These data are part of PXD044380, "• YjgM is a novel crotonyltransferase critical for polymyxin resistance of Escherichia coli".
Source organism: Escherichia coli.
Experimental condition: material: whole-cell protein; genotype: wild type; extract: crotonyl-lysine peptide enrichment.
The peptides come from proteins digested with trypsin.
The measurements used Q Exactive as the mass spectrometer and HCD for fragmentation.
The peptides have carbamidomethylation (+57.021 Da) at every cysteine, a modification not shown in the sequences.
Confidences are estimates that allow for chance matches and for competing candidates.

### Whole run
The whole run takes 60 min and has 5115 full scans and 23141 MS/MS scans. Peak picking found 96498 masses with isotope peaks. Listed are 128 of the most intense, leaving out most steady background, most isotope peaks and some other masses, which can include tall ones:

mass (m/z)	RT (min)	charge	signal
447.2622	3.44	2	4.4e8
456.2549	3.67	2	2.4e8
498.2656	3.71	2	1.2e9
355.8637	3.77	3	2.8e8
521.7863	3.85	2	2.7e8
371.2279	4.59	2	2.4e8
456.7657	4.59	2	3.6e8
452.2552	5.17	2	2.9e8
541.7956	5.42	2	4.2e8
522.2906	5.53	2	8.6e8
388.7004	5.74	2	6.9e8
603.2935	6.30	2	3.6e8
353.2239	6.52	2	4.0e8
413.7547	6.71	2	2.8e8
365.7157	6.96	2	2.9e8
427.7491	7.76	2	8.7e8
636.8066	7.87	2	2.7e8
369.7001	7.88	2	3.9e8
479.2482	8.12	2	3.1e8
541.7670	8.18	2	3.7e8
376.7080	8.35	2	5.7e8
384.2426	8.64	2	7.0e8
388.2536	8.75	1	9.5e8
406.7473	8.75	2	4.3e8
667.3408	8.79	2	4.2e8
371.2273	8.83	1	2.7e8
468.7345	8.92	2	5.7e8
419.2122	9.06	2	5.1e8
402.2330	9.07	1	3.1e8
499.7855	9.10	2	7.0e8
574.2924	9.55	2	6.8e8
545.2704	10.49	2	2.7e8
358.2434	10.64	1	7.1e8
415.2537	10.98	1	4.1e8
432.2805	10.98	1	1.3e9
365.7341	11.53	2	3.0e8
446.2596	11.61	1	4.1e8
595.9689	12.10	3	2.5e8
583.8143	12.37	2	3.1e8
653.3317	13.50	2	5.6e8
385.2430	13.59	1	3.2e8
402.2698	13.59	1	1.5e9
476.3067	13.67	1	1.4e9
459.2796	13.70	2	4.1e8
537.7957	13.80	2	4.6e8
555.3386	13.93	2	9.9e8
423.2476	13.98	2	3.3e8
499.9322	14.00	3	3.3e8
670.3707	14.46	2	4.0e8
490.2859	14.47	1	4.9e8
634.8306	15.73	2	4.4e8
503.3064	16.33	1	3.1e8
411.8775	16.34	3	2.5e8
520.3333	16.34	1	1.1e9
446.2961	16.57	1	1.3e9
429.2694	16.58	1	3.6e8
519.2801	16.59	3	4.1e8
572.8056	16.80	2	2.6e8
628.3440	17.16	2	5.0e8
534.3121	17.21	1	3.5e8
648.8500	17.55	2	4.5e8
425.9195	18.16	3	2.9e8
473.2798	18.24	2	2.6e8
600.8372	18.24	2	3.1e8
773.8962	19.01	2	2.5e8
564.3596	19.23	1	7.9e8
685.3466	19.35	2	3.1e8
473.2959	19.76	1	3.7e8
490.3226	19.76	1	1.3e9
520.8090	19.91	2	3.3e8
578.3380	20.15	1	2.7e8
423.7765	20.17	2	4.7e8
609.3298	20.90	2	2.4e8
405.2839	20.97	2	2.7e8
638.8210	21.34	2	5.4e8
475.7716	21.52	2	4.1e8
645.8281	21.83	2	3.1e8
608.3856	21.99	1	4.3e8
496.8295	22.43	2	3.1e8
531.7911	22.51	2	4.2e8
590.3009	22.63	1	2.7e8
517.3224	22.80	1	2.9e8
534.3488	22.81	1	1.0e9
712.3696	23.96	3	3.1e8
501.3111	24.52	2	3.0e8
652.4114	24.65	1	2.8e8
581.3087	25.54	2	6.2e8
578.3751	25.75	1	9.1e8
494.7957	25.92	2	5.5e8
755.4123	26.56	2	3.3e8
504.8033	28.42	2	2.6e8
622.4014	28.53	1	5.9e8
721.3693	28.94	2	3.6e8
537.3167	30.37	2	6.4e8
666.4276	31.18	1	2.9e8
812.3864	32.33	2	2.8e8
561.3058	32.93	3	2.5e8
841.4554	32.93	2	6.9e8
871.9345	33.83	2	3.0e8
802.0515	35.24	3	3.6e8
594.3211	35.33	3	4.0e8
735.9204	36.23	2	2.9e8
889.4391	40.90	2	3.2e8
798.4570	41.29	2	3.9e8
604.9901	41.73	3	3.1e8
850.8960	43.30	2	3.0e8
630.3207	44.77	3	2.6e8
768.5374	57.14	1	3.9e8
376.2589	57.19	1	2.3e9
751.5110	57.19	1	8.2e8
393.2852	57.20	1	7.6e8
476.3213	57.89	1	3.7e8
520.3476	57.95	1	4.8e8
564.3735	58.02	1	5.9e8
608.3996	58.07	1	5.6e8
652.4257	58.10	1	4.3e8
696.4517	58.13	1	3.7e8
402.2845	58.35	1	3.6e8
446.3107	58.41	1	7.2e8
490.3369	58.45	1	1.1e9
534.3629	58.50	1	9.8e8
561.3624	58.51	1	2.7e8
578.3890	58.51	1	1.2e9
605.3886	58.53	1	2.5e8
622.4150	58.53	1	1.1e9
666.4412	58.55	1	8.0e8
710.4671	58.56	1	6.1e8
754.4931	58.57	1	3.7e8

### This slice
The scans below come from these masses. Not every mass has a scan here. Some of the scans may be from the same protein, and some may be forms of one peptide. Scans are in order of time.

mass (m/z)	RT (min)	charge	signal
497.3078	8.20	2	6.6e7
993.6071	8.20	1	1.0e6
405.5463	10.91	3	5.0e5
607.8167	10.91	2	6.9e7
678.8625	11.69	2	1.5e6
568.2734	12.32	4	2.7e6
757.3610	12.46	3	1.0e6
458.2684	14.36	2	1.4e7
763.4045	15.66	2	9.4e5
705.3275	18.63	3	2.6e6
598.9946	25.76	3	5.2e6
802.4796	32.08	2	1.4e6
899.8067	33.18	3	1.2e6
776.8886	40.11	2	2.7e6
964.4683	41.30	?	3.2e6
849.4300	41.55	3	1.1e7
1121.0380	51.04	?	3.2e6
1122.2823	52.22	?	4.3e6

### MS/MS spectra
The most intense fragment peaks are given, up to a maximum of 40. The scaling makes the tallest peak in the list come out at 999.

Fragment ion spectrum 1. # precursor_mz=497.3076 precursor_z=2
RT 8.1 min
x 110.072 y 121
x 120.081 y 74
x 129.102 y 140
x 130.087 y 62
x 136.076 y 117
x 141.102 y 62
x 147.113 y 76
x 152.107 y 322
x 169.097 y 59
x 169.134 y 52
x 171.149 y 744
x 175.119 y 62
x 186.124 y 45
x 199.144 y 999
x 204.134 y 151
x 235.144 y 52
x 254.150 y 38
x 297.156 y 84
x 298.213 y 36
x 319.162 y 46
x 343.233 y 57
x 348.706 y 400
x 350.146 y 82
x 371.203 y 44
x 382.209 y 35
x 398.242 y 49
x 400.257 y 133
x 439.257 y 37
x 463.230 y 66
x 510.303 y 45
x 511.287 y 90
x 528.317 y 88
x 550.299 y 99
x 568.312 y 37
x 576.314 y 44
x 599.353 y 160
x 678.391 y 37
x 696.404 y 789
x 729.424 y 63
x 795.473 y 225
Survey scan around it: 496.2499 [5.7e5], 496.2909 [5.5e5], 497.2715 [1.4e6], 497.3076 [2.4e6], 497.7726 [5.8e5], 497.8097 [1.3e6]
Fragment matches: y1-H2O+ (129.102), y1-NH3+ (130.087), internal-PA-CO (141.102), y1+ (147.113), internal-PA (169.097), a2+ (171.149), b2+ (199.144), internal-GK[Crotonyl] (254.150), internal-PAQ (297.156), b3+ (298.213), y2+ (343.233), y6++ (348.706), internal-QGK[Crotonyl] (382.209), y7++ (398.242), y3+ (400.257), y8-NH3++ (439.257), y4-H2O+ (510.303), y4-NH3+ (511.287), y4+ (528.317), internal-PAQGK[Crotonyl] (550.299), y5+ (599.353), y6+ (696.404), y7+ (795.473)
Ranking:
- VVVPAQGK[Crotonyl]K (99%)

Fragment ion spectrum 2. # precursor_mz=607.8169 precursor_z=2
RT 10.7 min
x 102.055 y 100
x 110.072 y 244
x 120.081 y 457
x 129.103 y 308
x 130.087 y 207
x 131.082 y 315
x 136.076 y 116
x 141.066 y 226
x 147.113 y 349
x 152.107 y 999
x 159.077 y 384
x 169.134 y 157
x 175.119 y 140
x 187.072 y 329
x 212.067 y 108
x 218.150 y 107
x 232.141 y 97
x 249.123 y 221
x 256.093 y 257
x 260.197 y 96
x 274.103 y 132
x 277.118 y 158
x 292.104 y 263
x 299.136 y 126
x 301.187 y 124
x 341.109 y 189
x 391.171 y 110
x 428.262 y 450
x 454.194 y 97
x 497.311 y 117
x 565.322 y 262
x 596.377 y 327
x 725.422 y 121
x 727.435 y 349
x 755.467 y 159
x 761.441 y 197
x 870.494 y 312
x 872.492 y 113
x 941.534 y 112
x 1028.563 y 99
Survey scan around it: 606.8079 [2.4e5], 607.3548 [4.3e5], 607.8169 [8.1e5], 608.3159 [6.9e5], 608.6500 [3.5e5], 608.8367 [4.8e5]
Fragment matches: imm E (102.055), y1-H2O+ (129.103), y1-NH3+ (130.087), y1+ (147.113), a2+ (159.077), b2+ (187.072), b3-H2O+ (256.093), y2+ (260.197), b3+ (274.103), y6+ (755.467), y7+ (870.494), y8+ (941.534), y9+ (1028.563)
Ranking:
- ADSADAEK[Crotonyl]VIK (99%)

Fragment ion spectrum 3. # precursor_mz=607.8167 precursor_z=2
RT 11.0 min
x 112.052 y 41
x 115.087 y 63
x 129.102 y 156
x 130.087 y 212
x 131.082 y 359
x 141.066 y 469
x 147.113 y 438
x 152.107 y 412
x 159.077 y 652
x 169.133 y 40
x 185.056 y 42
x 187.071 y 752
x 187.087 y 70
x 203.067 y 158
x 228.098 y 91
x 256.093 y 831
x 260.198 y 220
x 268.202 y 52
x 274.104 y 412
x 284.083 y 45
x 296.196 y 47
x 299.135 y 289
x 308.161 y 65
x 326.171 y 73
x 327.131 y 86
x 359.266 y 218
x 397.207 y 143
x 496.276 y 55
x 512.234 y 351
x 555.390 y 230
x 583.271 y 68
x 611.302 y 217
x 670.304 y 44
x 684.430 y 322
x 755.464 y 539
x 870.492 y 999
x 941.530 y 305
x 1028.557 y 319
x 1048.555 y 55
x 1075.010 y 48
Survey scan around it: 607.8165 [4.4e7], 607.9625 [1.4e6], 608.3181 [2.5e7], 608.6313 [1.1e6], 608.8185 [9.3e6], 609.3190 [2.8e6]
The same precursor as scan 2 and at about the same time. The peaks in common include that scan's b2+, b3+, y1+, y2+, y6+, y7+, y8+ and y9+.
Fragment matches: y1-H2O+ (129.102), y1-NH3+ (130.087), y1+ (147.113), a2+ (159.077), internal-DS-H2O (185.056), b2+ (187.071), internal-DS (203.067), b3-H2O+ (256.093), y2+ (260.198), internal-K[Crotonyl]V-CO (268.202), b3+ (274.104), internal-K[Crotonyl]V (296.196), internal-EK[Crotonyl]-H2O (308.161), internal-EK[Crotonyl] (326.171), b4-H2O+ (327.131), y3+ (359.266), internal-AEK[Crotonyl] (397.207), internal-AEK[Crotonyl]V (496.276), internal-DAEK[Crotonyl] (512.234), y4+ (555.390), y5+ (684.430), y6+ (755.464), y7+ (870.492), y8+ (941.530), y9+ (1028.557)
Ranking:
- ADSADAEK[Crotonyl]VIK (99%)

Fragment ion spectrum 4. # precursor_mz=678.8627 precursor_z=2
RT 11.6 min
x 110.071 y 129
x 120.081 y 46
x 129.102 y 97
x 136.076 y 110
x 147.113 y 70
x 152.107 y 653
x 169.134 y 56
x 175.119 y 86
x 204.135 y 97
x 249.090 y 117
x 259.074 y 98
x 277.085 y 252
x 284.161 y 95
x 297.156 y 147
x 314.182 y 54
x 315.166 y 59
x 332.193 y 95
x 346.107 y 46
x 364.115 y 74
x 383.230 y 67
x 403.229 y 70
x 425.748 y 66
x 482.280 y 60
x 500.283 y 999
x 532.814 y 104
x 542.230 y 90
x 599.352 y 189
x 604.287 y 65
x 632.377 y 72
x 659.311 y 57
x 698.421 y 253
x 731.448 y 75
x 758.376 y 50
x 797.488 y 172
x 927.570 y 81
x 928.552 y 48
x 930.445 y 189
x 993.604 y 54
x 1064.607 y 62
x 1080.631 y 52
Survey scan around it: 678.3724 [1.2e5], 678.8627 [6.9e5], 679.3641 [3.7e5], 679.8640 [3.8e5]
Fragment matches: y1-H2O+ (129.102), y1+ (147.113), y2+ (204.135), a2+ (249.090), b2-H2O+ (259.074), b2+ (277.085), internal-SK[Crotonyl] (284.161), internal-PAQ (297.156), y3-H2O+ (314.182), y3-NH3+ (315.166), y3+ (332.193), b3-H2O+ (346.107), b3+ (364.115), internal-SK[Crotonyl]V (383.230), y4+ (403.229), y5+ (500.283), b4-H2O+ (542.230), y6+ (599.352), b5+ (659.311), y7+ (698.421), b6+ (758.376), y8+ (797.488), y9+ (993.604)
Ranking:
- M[Oxidation]ESK[Crotonyl]VVVPAQGK (99%)

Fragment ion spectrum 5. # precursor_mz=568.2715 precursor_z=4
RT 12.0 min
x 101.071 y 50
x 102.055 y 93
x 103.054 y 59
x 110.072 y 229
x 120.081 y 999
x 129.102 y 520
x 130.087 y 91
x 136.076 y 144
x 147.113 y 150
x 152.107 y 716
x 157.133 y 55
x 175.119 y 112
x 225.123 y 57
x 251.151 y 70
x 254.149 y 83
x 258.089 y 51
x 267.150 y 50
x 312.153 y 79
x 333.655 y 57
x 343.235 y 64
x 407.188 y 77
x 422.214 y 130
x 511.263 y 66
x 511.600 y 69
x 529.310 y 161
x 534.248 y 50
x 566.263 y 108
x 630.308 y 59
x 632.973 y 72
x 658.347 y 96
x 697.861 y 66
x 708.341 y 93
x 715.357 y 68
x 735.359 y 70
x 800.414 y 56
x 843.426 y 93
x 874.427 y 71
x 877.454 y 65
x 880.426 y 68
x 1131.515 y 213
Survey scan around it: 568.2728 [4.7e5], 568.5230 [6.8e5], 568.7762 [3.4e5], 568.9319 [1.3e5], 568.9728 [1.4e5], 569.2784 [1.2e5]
Fragment matches: imm E (102.055), imm H (110.072), imm F (120.081), y1+ (175.119), internal-PC (258.089), y4+ (529.310), y9++ (566.263), y10++ (630.308), y16+++ (632.973), y5+ (658.347), y18+++ (708.341), y12++ (715.357), y14++ (800.414), y7+ (874.427), y15++ (880.426), y9+ (1131.515)
Ranking:
- FPEHCGIGIKPCSEEGTK[Crotonyl]R (99%)

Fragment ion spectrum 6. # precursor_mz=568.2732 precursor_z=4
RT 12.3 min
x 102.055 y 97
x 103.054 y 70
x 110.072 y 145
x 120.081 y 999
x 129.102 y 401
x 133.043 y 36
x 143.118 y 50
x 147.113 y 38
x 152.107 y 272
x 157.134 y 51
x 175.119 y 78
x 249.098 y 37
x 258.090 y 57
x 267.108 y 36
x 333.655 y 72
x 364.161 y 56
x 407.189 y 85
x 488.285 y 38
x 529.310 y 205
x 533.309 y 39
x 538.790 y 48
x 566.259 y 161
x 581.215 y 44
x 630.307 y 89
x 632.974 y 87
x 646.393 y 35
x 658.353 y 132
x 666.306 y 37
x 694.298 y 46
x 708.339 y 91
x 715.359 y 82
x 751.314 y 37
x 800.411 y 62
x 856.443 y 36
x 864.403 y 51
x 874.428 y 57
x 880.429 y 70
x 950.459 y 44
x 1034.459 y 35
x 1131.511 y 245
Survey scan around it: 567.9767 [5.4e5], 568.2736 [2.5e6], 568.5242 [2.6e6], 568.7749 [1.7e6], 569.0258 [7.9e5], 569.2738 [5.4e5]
The same precursor as scan 5 and at about the same time. Shared peaks include that scan's y9+, y9++, y10++, y12++, y14++, y15++, y16+++ and y18+++.
Fragment matches: imm E (102.055), imm H (110.072), imm F (120.081), imm C(cam) (133.043), y1+ (175.119), internal-EH-H2O (249.098), internal-PC (258.090), internal-EH (267.108), internal-PEH (364.161), y4+ (529.310), y9++ (566.259), internal-PEHCG (581.215), y10++ (630.307), y16+++ (632.974), y5+ (658.353), internal-PEHCGI (694.298), y18+++ (708.339), y12++ (715.359), y14++ (800.411), y7+ (874.428), y15++ (880.429), y8+ (1034.459), y9+ (1131.511)
Ranking:
- FPEHCGIGIKPCSEEGTK[Crotonyl]R (99%)

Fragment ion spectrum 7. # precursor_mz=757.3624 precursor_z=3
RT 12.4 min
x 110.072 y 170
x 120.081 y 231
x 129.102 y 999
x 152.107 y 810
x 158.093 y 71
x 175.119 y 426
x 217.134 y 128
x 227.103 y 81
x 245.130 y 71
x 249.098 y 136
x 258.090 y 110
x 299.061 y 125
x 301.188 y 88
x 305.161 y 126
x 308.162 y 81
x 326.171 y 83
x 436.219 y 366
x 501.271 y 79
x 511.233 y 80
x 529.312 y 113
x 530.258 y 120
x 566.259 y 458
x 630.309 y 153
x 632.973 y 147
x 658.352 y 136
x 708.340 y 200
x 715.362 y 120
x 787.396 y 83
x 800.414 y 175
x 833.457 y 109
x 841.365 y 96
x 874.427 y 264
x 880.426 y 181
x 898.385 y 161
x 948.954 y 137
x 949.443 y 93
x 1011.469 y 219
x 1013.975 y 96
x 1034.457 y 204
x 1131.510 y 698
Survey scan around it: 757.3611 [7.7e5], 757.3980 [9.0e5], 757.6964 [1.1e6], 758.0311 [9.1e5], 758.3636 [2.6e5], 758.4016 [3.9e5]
Same neutral mass as scan 6, at another charge and at about the same time. The peaks in common include that scan's y9+, y9++, y10++, y12++, y14++, y15++, y16+++ and y18+++.
Fragment matches: imm H (110.072), imm F (120.081), y1-NH3+ (158.093), y1+ (175.119), a2+ (217.134), internal-PE (227.103), b2+ (245.130), internal-PC (258.090), b4+ (511.233), y4+ (529.312), y9++ (566.259), y10++ (630.309), y16+++ (632.973), y5+ (658.352), y18+++ (708.340), y12++ (715.362), y6+ (787.396), y14++ (800.414), b7+ (841.365), y7+ (874.427), y15++ (880.426), b8+ (898.385), y16++ (948.954), b9+ (1011.469), y8+ (1034.457), y9+ (1131.510)
Ranking:
- FPEHCGIGIKPCSEEGTK[Crotonyl]R (99%)

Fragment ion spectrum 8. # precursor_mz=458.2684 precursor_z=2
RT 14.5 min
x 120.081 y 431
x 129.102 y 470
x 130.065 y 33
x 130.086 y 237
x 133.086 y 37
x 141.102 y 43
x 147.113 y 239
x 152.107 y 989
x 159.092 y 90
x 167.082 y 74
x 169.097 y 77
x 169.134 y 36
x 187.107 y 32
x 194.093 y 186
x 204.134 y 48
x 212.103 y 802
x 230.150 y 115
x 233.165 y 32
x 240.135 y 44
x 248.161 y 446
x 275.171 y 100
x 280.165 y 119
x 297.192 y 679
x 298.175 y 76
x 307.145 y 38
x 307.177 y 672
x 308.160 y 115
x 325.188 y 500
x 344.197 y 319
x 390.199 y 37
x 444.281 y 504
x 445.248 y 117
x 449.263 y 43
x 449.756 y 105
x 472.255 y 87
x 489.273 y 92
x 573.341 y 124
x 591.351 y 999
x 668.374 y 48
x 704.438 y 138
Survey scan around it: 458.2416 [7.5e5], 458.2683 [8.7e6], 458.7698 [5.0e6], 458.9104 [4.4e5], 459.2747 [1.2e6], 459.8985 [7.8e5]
Fragment matches: y1-H2O+ (129.102), y1-NH3+ (130.086), y1+ (147.113), y2-H2O+ (230.150), y2+ (248.161), y3+ (444.281), parent-H2O++ (449.263), parent-NH3++ (449.756), b4+ (472.255), b5+ (668.374)
Ranking:
- SRVEK[Crotonyl]TK (40%)

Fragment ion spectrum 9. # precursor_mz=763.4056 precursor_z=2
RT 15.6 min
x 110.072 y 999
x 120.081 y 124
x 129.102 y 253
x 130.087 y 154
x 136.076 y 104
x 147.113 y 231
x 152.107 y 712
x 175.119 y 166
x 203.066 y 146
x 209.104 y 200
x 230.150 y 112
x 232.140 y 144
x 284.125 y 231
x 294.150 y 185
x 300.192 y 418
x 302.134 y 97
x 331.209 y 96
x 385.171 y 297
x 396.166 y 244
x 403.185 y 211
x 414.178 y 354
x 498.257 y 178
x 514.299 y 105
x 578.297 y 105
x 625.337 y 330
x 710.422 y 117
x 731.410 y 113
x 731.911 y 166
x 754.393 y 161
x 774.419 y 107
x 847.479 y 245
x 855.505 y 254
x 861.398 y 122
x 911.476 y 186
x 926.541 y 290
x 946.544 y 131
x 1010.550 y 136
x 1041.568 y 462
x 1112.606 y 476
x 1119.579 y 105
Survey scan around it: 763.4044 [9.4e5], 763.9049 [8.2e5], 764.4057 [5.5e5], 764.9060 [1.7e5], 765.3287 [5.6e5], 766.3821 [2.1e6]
Fragment matches: imm H (110.072), y1-H2O+ (129.102), y1-NH3+ (130.087), y1+ (147.113), b2+ (203.066), y2-CH4SO+ (230.150), b3-H2O+ (284.125), y2+ (294.150), b3+ (302.134), b4-H2O+ (385.171), b4+ (403.185), b5-H2O+ (498.257), y5-CH4SO+ (514.299), y5+ (578.297), y6-CH4SO+ (710.422), parent-CH4SO++ (731.410), parent-CH4SO++ 13C (731.911), parent-H2O++ (754.393), y6+ (774.419), y7-CH4SO+ (847.479), y7+ (911.476), y8-CH4SO+ (946.544), y8+ (1010.550), b10+ (1119.579)
Ranking:
- DSVTLVHK[Crotonyl]GNIM[Oxidation]K (99%)

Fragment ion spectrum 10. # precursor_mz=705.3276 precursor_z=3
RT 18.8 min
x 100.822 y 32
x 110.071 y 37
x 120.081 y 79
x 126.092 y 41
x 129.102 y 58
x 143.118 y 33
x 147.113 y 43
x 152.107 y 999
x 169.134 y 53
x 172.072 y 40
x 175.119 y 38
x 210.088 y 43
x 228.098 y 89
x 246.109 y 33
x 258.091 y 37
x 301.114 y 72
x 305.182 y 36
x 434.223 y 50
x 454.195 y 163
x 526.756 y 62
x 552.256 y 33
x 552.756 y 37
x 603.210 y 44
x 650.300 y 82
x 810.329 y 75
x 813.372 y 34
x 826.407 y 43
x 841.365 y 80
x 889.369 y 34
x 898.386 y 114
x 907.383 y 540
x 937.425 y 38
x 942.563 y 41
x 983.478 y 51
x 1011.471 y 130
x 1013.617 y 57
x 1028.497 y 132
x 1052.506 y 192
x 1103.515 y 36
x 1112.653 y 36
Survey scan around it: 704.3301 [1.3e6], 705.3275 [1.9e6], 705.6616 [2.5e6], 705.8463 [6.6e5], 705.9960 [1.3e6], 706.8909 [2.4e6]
Against scan 7, the neutral mass is about 156.10 Da lighter. Shared peaks include that scan's b7+, b8+ and b9+. Moved by the same mass, divided by the ion's charge: that scan's y10++ to 552.256 (y9++ here).
Fragment matches: imm H (110.071), imm F (120.081), y1-H2O+ (129.102), y1+ (147.113), y3+ (305.182), y4+ (434.223), y8++ (454.195), y9++ (552.256), y9++ 13C (552.756), internal-PCSEE (603.210), y6+ (650.300), y7+ (810.329), a7+ (813.372), b7+ (841.365), y8-H2O+ (889.369), b8+ (898.386), y8+ (907.383), a9+ (983.478), b9+ (1011.471)
Ranking:
- FPEHCGIGIK[Crotonyl]PCSEEGTK (99%)

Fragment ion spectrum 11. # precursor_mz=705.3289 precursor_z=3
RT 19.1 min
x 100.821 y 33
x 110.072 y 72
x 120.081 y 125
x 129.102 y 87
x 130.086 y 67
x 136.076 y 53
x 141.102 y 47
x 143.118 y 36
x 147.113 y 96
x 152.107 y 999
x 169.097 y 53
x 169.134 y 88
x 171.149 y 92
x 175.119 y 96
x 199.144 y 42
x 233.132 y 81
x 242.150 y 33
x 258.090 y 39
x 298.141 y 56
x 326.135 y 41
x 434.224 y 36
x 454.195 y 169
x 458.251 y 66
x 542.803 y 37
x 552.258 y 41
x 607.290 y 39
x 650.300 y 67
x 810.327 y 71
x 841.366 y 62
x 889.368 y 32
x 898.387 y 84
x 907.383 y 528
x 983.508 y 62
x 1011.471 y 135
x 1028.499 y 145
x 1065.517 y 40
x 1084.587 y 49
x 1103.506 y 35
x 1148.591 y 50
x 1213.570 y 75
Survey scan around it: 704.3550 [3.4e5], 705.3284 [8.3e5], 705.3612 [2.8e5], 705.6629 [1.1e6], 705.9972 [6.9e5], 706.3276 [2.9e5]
Same precursor as scan 10 and at about the same time. The peaks in common include that scan's b9+, y1+, y4+, y6+, y7+, y8+, y8++ and y9++.
Fragment matches: imm H (110.072), imm F (120.081), y1-H2O+ (129.102), y1-NH3+ (130.086), y1+ (147.113), y4+ (434.224), y8++ (454.195), y9++ (552.258), y6+ (650.300), y7+ (810.327), b7+ (841.366), y8-H2O+ (889.368), b8+ (898.387), y8+ (907.383), b9+ (1011.471), y9+ (1103.506)
Ranking:
- FPEHCGIGIK[Crotonyl]PCSEEGTK (90%)

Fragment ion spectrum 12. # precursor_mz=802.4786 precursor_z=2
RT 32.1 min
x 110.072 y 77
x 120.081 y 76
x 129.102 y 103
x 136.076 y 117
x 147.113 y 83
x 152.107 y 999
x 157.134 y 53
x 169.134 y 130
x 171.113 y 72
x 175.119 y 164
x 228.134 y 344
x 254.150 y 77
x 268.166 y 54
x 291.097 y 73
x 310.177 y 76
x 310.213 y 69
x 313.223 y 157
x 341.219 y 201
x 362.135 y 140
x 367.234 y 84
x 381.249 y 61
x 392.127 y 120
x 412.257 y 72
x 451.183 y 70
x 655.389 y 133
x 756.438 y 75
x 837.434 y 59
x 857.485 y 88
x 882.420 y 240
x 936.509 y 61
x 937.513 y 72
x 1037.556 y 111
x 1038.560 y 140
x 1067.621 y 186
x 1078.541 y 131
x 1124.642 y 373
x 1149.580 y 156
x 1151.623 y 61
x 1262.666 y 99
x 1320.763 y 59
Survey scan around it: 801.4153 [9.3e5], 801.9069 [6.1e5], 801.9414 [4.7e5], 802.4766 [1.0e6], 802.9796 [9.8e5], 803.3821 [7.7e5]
Fragment matches: b2+ (171.113), y1+ (175.119), internal-GGI (228.134), internal-PVG (254.150), internal-GPL (268.166), internal-IK[Crotonyl]G (367.234), internal-AIK[Crotonyl] (381.249), y7+ (655.389), y8+ (756.438), y9+ (857.485), y11+ (1067.621), y12+ (1124.642), y13+ (1320.763)
Ranking:
- VAIK[Crotonyl]GPLTTPVGGGIR (99%)

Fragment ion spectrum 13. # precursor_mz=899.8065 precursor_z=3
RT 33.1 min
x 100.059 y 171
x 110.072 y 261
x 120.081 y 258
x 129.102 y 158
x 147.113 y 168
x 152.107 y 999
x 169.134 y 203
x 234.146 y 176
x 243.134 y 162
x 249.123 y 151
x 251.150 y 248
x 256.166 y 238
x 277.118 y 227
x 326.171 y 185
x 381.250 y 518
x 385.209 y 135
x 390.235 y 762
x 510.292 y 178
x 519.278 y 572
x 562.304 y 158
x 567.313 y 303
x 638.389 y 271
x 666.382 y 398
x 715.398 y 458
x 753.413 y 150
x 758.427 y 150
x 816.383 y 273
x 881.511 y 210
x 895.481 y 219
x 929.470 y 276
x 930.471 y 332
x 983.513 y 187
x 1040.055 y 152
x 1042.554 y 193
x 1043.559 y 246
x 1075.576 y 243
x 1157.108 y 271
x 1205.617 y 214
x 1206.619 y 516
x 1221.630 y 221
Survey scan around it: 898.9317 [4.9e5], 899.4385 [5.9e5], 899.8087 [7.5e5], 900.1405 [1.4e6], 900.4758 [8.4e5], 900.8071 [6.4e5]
Fragment matches: imm H (110.072), y1-H2O+ (129.102), y1+ (147.113), b3+ (256.166), b4+ (385.209), y5+ (562.304), y6+ (758.427), y7+ (895.481), y17++ (983.513), y18++ (1040.055), y19++ (1075.576), y20++ (1157.108), y21++ (1221.630)
Ranking:
- AAIEYAIANDRDSVTLVHK[Crotonyl]GNIMK (90%)

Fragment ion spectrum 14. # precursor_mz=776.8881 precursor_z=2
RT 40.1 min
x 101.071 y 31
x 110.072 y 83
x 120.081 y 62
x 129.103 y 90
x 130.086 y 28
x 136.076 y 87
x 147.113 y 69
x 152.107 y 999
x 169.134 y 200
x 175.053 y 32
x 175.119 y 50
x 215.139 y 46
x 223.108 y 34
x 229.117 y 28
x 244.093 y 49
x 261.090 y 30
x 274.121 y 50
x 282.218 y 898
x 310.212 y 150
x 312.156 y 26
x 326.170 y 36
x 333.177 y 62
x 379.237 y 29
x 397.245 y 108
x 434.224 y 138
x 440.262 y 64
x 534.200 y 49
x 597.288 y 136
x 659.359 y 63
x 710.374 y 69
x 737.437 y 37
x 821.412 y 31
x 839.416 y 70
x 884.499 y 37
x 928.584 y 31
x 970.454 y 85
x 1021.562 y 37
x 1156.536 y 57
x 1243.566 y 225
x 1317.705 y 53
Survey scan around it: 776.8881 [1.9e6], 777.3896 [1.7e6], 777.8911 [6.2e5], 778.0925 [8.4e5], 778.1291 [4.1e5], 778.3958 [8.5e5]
Fragment matches: y1-H2O+ (129.103), y1-NH3+ (130.086), imm Y (136.076), y1+ (147.113), a1+ (169.134), internal-ME (261.090), internal-SW (274.121), a2+ (282.218), b2+ (310.212), y3+ (333.177), b3-H2O+ (379.237), b3+ (397.245), y4+ (434.224), internal-SWME (534.200), y5+ (597.288), y6+ (710.374), y7-H2O+ (821.412), y7+ (839.416), y8+ (970.454), y9+ (1156.536), y10+ (1243.566)
Ranking:
- K[Crotonyl]ISWMEIYTGEK (99%)

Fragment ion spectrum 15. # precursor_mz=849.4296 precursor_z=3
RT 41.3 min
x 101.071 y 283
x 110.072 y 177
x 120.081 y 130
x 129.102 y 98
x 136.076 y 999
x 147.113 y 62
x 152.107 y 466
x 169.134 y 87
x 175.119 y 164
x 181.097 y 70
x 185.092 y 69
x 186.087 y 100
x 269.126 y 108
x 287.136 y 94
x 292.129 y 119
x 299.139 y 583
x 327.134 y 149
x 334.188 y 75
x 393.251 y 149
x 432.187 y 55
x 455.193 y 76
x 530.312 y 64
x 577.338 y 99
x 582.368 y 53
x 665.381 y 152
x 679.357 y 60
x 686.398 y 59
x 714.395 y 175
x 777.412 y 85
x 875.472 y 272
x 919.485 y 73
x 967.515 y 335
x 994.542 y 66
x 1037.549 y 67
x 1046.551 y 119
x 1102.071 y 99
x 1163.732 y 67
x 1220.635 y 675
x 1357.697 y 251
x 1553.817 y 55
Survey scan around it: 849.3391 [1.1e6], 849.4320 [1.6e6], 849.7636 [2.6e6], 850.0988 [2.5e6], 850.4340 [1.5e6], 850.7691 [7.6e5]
Fragment matches: imm Q (101.071), imm H (110.072), imm F (120.081), imm Y (136.076), y1+ (175.119), internal-PS (185.092), internal-QG (186.087), internal-QGT-H2O (269.126), internal-QGT (287.136), internal-YQ (292.129), a2+ (299.139), b2+ (327.134), internal-K[Crotonyl]H (334.188), internal-PVK[Crotonyl] (393.251), b3+ (455.193), internal-PVK[Crotonyl]H (530.312), internal-PSPVK[Crotonyl] (577.338), y5+ (665.381), y11++ (679.357), internal-PSPVK[Crotonyl]H (714.395), y12++ (777.412), y14++ (875.472), y16++ (967.515), y8+ (994.542), y18-H2O++ (1037.549), y18++ (1046.551), y19-NH3++ (1102.071), y10+ (1220.635), y11+ (1357.697), y12+ (1553.817)
Ranking:
- YYQGTPSPVK[Crotonyl]HPELTDMVIFR (99%)

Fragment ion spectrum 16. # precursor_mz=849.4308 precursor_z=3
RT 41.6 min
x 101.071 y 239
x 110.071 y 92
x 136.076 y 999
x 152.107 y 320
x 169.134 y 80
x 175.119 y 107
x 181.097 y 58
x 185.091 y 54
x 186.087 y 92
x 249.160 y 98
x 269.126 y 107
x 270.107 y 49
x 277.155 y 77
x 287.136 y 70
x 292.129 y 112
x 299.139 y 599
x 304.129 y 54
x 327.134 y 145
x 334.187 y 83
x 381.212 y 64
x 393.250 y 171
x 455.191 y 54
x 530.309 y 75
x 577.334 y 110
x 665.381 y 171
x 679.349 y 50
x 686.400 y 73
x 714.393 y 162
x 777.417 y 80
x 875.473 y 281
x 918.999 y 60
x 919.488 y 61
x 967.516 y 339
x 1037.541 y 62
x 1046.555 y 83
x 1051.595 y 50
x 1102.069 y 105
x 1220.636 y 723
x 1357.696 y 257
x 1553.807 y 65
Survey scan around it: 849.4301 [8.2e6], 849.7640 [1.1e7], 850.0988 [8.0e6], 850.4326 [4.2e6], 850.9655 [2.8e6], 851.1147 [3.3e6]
The same precursor as scan 15 and at about the same time. Shared peaks include scan 15's y10+, y11+, y11++, y12+, y12++, y14++, y16++ and y18++.
Fragment matches: imm Q (101.071), imm H (110.071), imm Y (136.076), y1+ (175.119), internal-PS (185.091), internal-QG (186.087), internal-QGT-H2O (269.126), internal-QGT (287.136), internal-YQ (292.129), a2+ (299.139), b2+ (327.134), internal-K[Crotonyl]H (334.187), internal-PSPV (381.212), internal-PVK[Crotonyl] (393.250), b3+ (455.191), internal-PVK[Crotonyl]H (530.309), internal-PSPVK[Crotonyl] (577.334), y5+ (665.381), y11++ (679.349), internal-PSPVK[Crotonyl]H (714.393), y12++ (777.417), y14++ (875.473), y16++ (967.516), y18-H2O++ (1037.541), y18++ (1046.555), y19-NH3++ (1102.069), y10+ (1220.636), y11+ (1357.696), y12+ (1553.807)
Ranking:
- YYQGTPSPVK[Crotonyl]HPELTDMVIFR (99%)

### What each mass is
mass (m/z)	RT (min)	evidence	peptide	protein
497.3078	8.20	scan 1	VVVPAQGK[Crotonyl]K	icd
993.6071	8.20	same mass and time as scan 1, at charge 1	VVVPAQGK[Crotonyl]K	icd
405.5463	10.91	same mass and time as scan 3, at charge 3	ADSADAEK[Crotonyl]VIK	icd
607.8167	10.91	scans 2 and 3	ADSADAEK[Crotonyl]VIK	icd
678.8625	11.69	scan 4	M[Oxidation]ESK[Crotonyl]VVVPAQGK	icd
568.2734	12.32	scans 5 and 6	FPEHCGIGIKPCSEEGTK[Crotonyl]R	icd
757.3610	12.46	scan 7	FPEHCGIGIKPCSEEGTK[Crotonyl]R	icd
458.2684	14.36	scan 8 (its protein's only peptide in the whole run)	SRVEK[Crotonyl]TK (only a guess)	dosC, if the peptide is right (rests on one peptide)
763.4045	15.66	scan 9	DSVTLVHK[Crotonyl]GNIM[Oxidation]K	icd
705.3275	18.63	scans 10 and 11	FPEHCGIGIK[Crotonyl]PCSEEGTK	icd
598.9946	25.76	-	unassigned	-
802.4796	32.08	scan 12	VAIK[Crotonyl]GPLTTPVGGGIR	icd
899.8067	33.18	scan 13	AAIEYAIANDRDSVTLVHK[Crotonyl]GNIMK	icd
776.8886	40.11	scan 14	K[Crotonyl]ISWMEIYTGEK	icd
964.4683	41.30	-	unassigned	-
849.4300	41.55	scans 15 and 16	YYQGTPSPVK[Crotonyl]HPELTDMVIFR	icd
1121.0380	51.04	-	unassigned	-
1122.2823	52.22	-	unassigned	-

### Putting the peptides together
- Scans 1, 2, 3, 4, 5, 6, 7, 9, 10, 11, 12, 13, 14, 15 and 16: 10 peptides of Isocitrate dehydrogenase [NADP] (icd, P08200). These scans cover residues 1-13, 62-73, 97-112, 133-153, 167-177, 190-208 and 212-235 of its 416 residues.